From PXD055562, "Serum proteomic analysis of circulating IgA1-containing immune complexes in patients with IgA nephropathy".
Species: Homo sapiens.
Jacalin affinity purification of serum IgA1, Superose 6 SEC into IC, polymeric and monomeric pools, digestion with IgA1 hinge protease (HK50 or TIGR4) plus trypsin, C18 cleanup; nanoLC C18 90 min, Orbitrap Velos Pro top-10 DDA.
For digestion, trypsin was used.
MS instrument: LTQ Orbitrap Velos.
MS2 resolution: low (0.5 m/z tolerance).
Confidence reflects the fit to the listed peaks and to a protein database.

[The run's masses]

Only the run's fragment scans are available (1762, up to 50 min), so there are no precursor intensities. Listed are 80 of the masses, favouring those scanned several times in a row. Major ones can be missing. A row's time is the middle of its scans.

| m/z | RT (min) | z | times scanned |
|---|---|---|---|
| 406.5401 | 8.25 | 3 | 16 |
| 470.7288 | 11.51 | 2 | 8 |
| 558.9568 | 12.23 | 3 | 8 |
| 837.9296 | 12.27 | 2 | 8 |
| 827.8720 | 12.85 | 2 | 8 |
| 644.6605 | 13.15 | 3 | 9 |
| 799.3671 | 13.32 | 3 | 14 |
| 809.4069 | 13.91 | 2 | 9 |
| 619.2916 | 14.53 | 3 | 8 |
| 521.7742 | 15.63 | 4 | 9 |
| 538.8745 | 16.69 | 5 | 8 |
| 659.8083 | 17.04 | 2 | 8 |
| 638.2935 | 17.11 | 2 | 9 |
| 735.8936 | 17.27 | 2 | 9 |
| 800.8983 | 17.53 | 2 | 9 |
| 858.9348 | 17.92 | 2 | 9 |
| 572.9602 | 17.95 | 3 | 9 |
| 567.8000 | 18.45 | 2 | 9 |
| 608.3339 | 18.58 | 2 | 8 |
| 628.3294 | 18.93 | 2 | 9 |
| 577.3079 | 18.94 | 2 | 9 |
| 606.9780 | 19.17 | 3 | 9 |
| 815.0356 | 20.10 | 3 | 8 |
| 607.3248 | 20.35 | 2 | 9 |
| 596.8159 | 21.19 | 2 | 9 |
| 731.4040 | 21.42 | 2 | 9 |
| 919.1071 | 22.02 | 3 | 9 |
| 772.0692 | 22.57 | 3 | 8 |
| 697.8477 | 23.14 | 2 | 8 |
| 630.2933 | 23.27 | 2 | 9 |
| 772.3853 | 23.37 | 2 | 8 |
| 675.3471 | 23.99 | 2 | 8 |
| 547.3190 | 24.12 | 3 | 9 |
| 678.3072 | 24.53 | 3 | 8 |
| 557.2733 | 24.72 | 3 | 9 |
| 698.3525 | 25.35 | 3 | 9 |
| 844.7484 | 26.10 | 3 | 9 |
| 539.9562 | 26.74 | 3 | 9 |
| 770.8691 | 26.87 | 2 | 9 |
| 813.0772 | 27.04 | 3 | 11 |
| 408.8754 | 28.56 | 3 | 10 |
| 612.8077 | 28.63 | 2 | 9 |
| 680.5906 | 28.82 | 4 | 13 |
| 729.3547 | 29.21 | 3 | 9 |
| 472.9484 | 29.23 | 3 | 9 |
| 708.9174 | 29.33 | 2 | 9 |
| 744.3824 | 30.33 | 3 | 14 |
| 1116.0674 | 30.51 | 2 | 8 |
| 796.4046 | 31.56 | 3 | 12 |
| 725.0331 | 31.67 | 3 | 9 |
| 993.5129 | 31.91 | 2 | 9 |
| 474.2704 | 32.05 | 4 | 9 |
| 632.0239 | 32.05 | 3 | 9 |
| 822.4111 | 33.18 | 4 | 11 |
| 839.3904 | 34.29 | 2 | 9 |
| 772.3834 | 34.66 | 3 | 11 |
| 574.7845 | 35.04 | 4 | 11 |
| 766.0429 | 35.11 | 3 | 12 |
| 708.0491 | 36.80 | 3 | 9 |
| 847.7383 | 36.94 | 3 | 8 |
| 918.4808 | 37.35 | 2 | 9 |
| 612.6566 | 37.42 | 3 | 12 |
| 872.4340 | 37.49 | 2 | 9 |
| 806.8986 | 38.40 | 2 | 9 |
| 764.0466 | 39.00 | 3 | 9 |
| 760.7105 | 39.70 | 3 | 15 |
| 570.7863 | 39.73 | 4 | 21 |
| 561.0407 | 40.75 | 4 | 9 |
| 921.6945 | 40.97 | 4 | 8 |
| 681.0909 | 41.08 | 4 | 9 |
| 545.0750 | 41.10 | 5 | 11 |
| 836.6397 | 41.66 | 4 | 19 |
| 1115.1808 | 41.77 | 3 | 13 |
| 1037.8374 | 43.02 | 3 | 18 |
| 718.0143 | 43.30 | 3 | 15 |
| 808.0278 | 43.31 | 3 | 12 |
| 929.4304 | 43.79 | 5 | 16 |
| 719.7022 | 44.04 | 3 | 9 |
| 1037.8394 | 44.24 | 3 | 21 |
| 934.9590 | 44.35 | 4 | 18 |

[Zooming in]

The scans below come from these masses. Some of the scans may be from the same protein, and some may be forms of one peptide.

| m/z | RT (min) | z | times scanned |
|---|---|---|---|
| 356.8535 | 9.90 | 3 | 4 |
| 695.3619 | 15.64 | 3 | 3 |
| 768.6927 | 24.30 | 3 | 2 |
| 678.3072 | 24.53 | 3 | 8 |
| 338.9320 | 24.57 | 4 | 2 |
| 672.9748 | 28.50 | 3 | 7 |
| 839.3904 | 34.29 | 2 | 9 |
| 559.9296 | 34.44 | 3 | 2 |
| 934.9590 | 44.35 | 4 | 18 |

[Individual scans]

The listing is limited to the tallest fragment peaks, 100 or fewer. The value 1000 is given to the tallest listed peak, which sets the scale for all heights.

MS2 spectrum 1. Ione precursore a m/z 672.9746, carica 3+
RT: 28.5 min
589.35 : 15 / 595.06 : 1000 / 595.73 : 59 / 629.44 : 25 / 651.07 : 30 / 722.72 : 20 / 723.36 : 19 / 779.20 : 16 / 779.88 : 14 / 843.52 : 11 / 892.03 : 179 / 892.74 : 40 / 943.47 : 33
Candidate peptides: {"MCPQLQQYEMHGPEGLR": "90%"}
From: Alpha-2-macroglobulin (A2M, P01023)
Peak identities:
722.72: y12(2+)
892.03: y15(2+)
943.47: y16(2+)
629.44: y16(3+)
595.06: y10(2+) or y15(3+)

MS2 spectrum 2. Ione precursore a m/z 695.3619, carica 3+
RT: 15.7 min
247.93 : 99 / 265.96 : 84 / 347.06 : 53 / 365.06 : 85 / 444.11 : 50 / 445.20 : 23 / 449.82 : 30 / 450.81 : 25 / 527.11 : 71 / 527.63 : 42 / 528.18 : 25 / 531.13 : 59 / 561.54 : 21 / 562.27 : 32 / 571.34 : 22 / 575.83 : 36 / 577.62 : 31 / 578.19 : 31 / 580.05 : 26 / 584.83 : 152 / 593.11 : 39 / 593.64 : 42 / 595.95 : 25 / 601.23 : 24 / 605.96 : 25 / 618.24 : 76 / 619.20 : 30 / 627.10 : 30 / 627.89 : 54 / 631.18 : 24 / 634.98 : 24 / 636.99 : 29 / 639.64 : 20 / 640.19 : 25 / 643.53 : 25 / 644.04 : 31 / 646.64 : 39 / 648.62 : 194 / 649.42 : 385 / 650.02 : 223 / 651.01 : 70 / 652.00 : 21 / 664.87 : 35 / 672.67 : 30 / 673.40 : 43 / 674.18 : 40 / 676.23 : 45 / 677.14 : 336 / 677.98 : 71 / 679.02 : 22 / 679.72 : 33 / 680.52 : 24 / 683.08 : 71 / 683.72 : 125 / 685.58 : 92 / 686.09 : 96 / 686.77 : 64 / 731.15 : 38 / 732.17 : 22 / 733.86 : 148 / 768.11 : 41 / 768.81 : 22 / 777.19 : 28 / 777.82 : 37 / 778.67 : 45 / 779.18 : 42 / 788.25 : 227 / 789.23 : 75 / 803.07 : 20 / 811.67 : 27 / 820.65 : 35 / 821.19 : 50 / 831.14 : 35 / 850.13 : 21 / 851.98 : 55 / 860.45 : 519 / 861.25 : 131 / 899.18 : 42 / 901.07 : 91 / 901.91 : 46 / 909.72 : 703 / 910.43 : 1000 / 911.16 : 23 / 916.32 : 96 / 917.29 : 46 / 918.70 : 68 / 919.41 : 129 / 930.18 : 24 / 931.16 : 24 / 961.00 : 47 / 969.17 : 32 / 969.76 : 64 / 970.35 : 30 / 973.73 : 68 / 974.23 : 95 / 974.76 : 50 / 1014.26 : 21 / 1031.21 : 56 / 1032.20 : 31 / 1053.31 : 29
Candidate peptides: {"HKVYACEVTHQGLSSPVTK": "99%"}
From: Immunoglobulin kappa light chain (P0DOX7) (or a close relative)
Peak identities:
444.11: y4
531.13: y5
788.25: y8
916.32: y9
1053.31: y10
860.45: y16(2+)
909.72: y17(2+)
974.23: y18(2+)
265.96: b2
365.06: b3
831.14: b7
584.83: b10(2+)
648.62: b11(2+)
677.14: b12(2+)
733.86: b13(2+)
919.41: b17(2+)
247.93: y2 or b2-H2O
789.23: y8+i
917.29: y9+i

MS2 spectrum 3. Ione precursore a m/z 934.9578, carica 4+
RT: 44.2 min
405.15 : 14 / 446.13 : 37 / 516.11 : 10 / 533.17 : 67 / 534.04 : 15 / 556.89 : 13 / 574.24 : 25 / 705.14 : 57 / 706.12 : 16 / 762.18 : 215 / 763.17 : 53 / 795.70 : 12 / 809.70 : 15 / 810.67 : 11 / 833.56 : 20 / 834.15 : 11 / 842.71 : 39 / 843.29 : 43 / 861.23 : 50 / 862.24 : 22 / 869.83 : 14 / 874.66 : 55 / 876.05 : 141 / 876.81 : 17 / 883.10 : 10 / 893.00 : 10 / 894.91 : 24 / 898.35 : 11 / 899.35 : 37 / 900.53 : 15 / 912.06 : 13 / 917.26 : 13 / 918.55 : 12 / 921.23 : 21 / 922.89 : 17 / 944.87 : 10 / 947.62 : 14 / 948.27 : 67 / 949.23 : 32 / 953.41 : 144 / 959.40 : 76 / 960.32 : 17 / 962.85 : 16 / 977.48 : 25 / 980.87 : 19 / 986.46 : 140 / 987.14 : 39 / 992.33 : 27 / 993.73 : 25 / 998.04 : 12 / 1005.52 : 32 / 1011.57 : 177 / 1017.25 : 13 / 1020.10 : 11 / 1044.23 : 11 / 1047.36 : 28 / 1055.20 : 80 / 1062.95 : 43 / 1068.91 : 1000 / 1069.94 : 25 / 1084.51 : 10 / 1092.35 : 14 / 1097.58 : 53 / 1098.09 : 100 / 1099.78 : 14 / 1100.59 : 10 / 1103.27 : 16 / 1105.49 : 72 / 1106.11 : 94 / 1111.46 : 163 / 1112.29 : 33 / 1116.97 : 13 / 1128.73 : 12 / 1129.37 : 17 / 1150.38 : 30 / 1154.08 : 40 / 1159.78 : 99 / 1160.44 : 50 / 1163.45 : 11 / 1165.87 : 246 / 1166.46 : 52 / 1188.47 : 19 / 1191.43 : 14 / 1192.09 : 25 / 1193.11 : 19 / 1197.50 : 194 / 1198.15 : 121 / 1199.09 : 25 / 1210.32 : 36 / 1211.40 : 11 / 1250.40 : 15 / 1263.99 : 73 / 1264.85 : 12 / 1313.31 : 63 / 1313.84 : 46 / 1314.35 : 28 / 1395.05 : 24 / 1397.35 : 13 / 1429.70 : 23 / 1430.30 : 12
Candidate peptides: {"AAVYQPQPHPQPPPYGHCVTDSGVVYSVGMQWLK": "99%"}
From: Fibronectin (FN1, P02751)
Peak identities:
446.13: y3
574.24: y4
705.14: y5
762.18: y6
861.23: y7
948.27: y8
1111.46: y9
1210.32: y10
1068.91: y29(3+)
1165.87: y31(3+)
533.17: b5
992.33: b9
1263.99: b24(2+)
1395.05: b26(2+)
1011.57: b29(3+)
1055.20: b30(3+)
1098.09: b31(3+)
1197.50: b33(3+)
953.41: b27-H2O(3+)
986.46: b28-H2O(3+)
1159.78: b32(3+) or y31-H2O(3+)
534.04: b5+i
706.12: y5+i
763.17: y6+i
862.24: y7+i
949.23: y8+i
1112.29: y9+i
1211.40: y10+i

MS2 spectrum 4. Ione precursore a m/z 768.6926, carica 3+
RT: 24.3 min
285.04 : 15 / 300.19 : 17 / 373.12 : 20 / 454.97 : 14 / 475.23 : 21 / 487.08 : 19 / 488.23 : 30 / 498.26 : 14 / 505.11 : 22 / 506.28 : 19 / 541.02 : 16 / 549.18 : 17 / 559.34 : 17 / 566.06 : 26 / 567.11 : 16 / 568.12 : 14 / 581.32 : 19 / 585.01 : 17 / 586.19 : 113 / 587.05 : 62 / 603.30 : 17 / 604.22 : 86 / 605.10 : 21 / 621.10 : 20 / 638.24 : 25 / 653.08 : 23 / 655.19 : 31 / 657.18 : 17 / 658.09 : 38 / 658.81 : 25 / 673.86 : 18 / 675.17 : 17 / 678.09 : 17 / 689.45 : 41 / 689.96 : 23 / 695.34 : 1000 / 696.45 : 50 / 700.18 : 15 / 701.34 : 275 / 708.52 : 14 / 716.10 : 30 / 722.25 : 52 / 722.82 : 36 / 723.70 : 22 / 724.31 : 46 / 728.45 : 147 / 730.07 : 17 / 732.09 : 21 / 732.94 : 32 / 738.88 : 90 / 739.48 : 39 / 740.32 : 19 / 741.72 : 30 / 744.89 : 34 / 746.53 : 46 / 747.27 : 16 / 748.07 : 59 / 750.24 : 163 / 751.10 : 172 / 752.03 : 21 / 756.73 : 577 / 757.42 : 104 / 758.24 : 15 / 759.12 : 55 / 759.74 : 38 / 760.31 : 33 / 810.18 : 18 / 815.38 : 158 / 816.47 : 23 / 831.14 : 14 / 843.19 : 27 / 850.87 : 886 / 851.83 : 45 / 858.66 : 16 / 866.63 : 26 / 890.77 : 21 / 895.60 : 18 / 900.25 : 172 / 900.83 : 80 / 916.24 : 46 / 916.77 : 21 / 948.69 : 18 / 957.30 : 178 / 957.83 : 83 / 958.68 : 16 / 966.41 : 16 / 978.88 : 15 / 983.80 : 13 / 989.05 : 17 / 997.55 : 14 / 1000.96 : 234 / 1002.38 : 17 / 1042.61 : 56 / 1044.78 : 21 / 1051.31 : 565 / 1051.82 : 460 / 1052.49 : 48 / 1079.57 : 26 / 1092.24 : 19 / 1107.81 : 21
Candidate peptides: {"AMTSNVASVQCDNSDKFPVYK": "99%"}
From: Platelet glycoprotein Ib alpha chain (GP1BA, P07359)
Peak identities:
815.38: y14(2+)
850.87: y15(2+)
957.30: y17(2+)
1000.96: y18(2+)
1051.31: y19(2+)
701.34: y19(3+)
505.11: b5
373.12: b4-H2O
586.19: b6-H2O
604.22: b6 or b12(2+)
900.25: b17(2+) or y16(2+)

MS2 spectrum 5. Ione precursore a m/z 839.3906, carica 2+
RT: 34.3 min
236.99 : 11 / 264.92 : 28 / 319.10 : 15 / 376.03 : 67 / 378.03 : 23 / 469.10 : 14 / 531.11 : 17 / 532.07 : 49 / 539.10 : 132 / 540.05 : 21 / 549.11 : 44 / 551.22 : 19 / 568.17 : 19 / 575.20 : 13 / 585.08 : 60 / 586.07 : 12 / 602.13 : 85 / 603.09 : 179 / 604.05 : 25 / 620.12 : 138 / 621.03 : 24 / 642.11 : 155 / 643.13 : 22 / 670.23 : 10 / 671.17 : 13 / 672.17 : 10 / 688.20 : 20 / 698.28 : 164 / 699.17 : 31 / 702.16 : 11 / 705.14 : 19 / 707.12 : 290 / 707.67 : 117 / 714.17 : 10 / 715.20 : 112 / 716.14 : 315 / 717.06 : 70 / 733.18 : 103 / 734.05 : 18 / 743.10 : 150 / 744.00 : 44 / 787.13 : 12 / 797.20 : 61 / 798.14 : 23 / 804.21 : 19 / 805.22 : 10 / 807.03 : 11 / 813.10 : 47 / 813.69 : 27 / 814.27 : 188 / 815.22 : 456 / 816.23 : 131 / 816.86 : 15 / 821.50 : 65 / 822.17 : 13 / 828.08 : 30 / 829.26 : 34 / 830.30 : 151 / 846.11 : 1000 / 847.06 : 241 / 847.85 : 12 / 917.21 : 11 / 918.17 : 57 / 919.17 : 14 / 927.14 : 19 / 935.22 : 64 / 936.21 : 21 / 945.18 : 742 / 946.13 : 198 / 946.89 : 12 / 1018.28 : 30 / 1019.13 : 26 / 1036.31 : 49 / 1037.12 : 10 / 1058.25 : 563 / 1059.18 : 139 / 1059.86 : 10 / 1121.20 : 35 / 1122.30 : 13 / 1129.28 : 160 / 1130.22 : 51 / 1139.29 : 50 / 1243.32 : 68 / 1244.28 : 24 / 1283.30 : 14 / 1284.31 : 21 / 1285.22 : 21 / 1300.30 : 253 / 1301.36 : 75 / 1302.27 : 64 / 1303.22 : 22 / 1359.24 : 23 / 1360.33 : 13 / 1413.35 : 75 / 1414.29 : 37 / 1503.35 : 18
Candidate peptides: {"TYLGNALVCTCYGGSR": "99%"}
From: Fibronectin (FN1, P02751)
Peak identities:
376.03: y4
539.10: y5
642.11: y6
743.10: y7
846.11: y8
945.18: y9
1058.25: y10
1129.28: y11
1243.32: y12
1300.30: y13
1413.35: y14
707.12: y14(2+)
264.92: b2
378.03: b3
549.11: b5
620.12: b6
733.18: b7
935.22: b9
1036.31: b10
1139.29: b11
828.08: y8-H2O
698.28: y14-H2O(2+)
532.07: b5-NH3
602.13: b6-H2O
603.09: b6-NH3
715.20: b7-H2O
716.14: b7-NH3
814.27: b8-H2O
815.22: b8-NH3
918.17: b9-NH3
1018.28: b10-H2O
1284.31: b12-H2O
830.30: prec-H2O(2+)
540.05: y5+i
604.05: b6-NH3+i
621.03: b6+i
643.13: y6+i
717.06: b7-NH3+i
734.05: b7+i
744.00: y7+i
816.23: b8-NH3+i
847.06: y8+i
919.17: b9-NH3+i
936.21: b9+i
946.13: y9+i
1037.12: b10+i
1059.18: y10+i
1130.22: y11+i
1244.28: y12+i
1285.22: b12-H2O+i
1301.36: y13+i
1414.29: y14+i

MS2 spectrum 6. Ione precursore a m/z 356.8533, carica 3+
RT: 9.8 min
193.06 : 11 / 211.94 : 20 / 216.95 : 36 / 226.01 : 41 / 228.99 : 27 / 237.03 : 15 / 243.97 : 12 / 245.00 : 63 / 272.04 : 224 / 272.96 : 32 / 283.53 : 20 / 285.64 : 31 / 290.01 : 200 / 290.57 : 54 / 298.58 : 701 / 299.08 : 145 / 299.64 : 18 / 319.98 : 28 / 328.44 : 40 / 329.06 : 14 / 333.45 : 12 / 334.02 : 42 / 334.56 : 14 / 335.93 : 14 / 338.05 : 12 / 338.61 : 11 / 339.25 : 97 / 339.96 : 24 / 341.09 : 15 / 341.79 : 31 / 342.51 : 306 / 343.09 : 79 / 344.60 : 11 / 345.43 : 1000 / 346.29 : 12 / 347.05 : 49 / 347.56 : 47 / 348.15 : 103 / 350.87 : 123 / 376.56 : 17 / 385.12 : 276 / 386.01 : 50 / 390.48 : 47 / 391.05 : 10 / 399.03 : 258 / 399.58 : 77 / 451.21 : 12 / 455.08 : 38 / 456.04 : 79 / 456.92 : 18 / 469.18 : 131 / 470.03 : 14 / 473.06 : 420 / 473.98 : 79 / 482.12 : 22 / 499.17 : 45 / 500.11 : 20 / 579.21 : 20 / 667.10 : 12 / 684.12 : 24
Candidate peptides: {"NVGNPSDLPR": "95%"}
From: Zinc finger protein 440 (ZNF440, Q8IYI8)
Peak identities:
272.04: y2
399.03: b8(2+)
342.51: b7(2+) or y6(2+)
385.12: y3 or b4
469.18: y9-NH3(2+) or y9-H2O(2+)
350.87: prec-H2O(3+)

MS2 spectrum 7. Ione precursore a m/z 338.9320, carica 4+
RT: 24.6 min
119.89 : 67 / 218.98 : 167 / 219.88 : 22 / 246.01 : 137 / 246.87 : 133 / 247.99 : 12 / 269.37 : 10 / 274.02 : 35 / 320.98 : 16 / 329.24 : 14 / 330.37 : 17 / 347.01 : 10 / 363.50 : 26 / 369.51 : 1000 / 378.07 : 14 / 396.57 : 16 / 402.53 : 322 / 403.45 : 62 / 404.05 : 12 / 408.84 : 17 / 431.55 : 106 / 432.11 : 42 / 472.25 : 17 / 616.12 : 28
Candidate peptides: {"FVYHLSDLCKK": "99%"}
From: Immunoglobulin J chain (JCHAIN, P01591)
Peak identities:
246.01: y4(2+)
369.51: y9(3+)
402.53: y10(3+)
274.02: b4(2+)
431.55: b7(2+)
218.98: a2

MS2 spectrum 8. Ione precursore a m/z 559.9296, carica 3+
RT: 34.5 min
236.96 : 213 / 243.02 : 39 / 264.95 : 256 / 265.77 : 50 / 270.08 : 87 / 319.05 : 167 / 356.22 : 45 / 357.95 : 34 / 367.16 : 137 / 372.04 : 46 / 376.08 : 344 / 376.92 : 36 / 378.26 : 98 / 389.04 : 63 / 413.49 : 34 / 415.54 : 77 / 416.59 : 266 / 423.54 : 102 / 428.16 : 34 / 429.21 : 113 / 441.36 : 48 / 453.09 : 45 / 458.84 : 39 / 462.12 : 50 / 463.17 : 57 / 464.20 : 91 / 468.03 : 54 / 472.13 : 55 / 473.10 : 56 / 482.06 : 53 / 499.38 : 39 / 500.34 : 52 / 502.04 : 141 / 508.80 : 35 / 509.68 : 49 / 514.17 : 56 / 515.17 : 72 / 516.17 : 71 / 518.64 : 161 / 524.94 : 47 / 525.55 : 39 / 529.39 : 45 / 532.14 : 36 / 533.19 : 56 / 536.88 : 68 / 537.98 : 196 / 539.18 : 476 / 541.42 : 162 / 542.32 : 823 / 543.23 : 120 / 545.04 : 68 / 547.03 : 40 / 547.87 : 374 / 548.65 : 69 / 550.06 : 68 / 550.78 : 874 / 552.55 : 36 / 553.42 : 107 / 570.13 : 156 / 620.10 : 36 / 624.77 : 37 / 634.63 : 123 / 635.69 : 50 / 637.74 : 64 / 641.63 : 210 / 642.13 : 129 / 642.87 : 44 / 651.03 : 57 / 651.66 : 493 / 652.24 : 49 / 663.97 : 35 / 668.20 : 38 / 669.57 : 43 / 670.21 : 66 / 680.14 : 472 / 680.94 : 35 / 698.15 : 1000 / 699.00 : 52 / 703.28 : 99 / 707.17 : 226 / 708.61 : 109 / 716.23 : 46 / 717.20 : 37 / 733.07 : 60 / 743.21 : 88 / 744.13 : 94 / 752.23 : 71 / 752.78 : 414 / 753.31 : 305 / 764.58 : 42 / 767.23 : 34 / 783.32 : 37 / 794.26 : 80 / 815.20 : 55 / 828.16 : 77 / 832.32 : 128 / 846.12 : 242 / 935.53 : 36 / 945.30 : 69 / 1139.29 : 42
The same neutral mass as scan 5, in a different charge state and at about the same time. Recurring here: scan 5's b6, y4, y5, y6, y7, y8, y9 and y14(2+).
Candidate peptides: {"TYLGNALVCTCYGGSR": "99%"}
From: Fibronectin (FN1, P02751)
Peak identities:
319.05: y3
376.08: y4
539.18: y5
270.08: y5(2+)
642.13: y6
743.21: y7
846.12: y8
423.54: y8(2+)
945.30: y9
473.10: y9(2+)
707.17: y14(2+)
264.95: b2
620.10: b6
367.16: b7(2+)
832.32: b8
416.59: b8(2+)
518.64: b10(2+)
570.13: b11(2+)
651.66: b12(2+)
680.14: b13(2+)
708.61: b14(2+)
752.78: b15(2+)
464.20: y9-H2O(2+)
641.63: y13-H2O(2+)
532.14: b5-NH3
716.23: b7-NH3
236.96: a2
376.92: y4+i

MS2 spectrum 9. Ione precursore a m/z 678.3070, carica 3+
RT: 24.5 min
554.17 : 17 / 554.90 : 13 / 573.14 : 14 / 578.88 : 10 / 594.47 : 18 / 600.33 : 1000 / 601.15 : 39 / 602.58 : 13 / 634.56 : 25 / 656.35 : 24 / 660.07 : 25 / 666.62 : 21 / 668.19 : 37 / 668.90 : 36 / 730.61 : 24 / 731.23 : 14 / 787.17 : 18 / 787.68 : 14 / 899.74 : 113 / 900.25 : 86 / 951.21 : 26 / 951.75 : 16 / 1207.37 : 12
Candidate peptides: {"MCPQLQQYEM[+15.9949]HGPEGLR": "90%"}
From: Alpha-2-macroglobulin (A2M, P01023)
Peak identities:
666.62: y11(2+)
899.74: y15(2+)
600.33: y15(3+)

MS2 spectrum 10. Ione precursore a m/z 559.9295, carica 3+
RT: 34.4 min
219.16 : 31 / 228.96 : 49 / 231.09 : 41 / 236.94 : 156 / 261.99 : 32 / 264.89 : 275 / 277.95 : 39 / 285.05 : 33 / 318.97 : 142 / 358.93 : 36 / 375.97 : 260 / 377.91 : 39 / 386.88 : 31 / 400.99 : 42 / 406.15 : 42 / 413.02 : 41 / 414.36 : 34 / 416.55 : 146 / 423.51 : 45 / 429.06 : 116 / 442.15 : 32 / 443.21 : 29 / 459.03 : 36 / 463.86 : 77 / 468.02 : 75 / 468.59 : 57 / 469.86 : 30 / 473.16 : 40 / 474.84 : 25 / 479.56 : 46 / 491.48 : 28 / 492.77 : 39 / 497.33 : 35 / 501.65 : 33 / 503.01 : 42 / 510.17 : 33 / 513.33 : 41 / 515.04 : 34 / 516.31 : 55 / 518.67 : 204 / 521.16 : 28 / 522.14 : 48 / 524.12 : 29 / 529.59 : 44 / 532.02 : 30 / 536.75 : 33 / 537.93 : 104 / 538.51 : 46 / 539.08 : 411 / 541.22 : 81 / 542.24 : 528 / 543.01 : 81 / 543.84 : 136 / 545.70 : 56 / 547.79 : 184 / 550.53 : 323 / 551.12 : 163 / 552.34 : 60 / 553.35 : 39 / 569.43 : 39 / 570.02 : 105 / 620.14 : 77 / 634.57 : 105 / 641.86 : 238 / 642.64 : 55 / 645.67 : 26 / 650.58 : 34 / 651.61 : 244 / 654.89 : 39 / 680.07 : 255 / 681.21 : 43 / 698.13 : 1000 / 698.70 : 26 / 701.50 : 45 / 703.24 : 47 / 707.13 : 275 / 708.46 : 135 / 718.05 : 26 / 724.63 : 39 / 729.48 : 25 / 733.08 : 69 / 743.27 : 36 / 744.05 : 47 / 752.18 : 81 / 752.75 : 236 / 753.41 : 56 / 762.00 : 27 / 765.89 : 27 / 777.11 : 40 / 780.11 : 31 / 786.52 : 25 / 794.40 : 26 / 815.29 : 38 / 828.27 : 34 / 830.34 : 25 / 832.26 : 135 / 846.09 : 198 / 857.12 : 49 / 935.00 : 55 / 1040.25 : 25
Same neutral mass as scan 5, in a different charge state and at about the same time. Shared peaks include scan 5's b2, b3, b6, y4, y5, y8 and y14(2+).
Candidate peptides: {"TYLGNALVCTCYGGSR": "99%"}
From: Fibronectin (FN1, P02751)
Peak identities:
261.99: y2
318.97: y3
375.97: y4
539.08: y5
846.09: y8
423.51: y8(2+)
529.59: y10(2+)
650.58: y13(2+)
707.13: y14(2+)
264.89: b2
377.91: b3
620.14: b6
832.26: b8
416.55: b8(2+)
518.67: b10(2+)
570.02: b11(2+)
651.61: b12(2+)
680.07: b13(2+)
708.46: b14(2+)
752.75: b15(2+)
698.13: y14-H2O(2+)
532.02: b5-NH3
236.94: a2

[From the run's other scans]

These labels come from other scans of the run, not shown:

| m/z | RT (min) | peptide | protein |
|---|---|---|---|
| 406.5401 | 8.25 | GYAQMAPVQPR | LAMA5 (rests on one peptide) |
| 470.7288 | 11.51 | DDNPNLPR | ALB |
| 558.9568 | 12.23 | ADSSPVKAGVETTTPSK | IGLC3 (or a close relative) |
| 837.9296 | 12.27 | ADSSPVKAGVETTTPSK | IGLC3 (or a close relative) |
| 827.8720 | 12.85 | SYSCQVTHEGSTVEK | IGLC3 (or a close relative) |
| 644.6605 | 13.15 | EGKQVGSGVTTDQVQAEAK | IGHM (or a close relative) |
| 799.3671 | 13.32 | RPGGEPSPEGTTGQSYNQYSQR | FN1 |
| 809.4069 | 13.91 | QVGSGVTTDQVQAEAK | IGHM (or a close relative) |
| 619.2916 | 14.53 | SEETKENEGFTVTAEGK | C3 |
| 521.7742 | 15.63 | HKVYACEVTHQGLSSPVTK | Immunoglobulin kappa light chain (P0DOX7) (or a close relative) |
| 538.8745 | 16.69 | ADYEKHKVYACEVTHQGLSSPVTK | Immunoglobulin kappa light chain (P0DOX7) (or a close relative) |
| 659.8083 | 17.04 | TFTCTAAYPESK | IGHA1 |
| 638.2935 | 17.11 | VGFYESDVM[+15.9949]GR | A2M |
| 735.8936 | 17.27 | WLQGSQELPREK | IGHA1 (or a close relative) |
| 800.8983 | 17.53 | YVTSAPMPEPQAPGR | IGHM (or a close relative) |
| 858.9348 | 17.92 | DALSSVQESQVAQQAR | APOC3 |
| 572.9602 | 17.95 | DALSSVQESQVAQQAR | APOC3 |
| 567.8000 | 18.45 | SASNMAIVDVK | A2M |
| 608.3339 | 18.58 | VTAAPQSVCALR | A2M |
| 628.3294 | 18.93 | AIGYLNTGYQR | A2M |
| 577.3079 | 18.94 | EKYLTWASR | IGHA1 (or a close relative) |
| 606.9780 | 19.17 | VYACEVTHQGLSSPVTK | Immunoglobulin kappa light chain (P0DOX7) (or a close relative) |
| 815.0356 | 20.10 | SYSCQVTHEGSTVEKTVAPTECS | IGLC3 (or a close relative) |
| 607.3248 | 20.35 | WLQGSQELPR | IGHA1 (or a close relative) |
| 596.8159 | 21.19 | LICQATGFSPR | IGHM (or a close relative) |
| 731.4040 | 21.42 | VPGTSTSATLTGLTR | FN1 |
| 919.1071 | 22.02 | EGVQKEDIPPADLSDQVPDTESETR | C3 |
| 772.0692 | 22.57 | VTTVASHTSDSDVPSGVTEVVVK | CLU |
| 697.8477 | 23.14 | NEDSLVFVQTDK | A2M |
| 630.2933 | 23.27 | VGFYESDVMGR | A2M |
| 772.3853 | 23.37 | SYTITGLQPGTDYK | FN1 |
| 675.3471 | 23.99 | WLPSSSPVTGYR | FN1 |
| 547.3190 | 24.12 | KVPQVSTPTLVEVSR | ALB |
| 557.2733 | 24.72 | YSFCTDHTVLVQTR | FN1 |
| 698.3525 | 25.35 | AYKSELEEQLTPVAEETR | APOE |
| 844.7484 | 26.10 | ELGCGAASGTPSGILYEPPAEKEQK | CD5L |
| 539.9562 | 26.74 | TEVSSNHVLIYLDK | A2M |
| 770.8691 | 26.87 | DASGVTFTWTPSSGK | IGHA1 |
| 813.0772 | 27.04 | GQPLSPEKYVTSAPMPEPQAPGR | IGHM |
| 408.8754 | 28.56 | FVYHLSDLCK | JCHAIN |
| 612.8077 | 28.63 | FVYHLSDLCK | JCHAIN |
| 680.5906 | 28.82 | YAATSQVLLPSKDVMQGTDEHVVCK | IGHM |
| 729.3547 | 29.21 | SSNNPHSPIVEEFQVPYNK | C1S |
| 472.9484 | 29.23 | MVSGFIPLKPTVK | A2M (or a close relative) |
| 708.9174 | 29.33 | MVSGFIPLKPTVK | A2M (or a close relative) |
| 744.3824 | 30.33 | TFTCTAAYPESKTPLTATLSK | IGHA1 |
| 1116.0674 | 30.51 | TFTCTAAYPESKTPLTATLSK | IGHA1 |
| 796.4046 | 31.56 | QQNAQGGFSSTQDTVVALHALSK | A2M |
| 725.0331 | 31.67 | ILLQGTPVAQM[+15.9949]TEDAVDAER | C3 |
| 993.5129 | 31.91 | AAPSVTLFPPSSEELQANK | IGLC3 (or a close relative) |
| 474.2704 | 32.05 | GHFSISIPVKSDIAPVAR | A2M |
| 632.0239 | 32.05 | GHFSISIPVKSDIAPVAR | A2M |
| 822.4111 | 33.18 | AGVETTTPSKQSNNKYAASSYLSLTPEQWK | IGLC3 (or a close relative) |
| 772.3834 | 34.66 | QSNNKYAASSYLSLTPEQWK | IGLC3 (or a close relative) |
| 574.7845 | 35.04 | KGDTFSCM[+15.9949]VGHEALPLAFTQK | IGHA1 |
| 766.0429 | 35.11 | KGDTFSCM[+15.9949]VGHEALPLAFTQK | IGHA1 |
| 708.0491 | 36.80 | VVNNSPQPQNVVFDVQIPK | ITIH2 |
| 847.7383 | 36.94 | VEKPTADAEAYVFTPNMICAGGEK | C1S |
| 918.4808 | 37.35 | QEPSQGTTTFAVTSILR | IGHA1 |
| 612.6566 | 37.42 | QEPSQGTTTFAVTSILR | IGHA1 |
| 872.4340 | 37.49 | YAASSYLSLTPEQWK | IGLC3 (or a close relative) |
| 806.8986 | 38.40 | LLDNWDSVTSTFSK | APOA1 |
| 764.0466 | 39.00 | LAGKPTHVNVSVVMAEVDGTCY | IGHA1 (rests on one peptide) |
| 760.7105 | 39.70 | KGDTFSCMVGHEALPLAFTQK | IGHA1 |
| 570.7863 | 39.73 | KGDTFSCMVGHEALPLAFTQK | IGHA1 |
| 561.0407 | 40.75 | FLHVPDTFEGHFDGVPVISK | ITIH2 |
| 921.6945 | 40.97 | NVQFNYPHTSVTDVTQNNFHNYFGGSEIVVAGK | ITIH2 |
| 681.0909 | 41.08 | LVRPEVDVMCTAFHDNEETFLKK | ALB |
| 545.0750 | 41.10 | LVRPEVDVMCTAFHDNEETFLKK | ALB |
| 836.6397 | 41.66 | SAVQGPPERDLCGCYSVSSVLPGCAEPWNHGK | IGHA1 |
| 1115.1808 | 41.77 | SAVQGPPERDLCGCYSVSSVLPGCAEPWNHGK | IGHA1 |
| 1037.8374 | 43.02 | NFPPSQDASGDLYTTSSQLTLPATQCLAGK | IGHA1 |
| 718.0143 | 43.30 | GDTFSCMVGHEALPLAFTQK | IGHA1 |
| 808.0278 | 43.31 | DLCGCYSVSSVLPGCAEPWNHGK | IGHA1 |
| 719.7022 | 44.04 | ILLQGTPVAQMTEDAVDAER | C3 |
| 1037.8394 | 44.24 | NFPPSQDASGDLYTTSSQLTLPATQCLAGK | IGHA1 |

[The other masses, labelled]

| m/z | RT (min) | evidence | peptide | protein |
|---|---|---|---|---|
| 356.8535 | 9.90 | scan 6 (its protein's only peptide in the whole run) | NVGNPSDLPR | ZNF440 (rests on one peptide) |
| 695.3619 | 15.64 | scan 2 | HKVYACEVTHQGLSSPVTK | Immunoglobulin kappa light chain (P0DOX7) (or a close relative) |
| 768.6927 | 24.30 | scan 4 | AMTSNVASVQCDNSDKFPVYK | GP1BA |
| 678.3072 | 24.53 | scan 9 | MCPQLQQYEM[+15.9949]HGPEGLR | A2M |
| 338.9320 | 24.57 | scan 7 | FVYHLSDLCKK | JCHAIN |
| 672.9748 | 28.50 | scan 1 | MCPQLQQYEMHGPEGLR | A2M |
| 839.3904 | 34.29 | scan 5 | TYLGNALVCTCYGGSR | FN1 |
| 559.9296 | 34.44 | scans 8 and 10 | TYLGNALVCTCYGGSR | FN1 |
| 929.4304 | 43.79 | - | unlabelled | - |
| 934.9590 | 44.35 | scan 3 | AAVYQPQPHPQPPPYGHCVTDSGVVYSVGMQWLK | FN1 |

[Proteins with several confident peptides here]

- Scans 3, 5, 8 and 10: 2 peptides of Fibronectin (FN1, P02751). These scans cover residues 68-83 and 291-324 of its 2477 residues.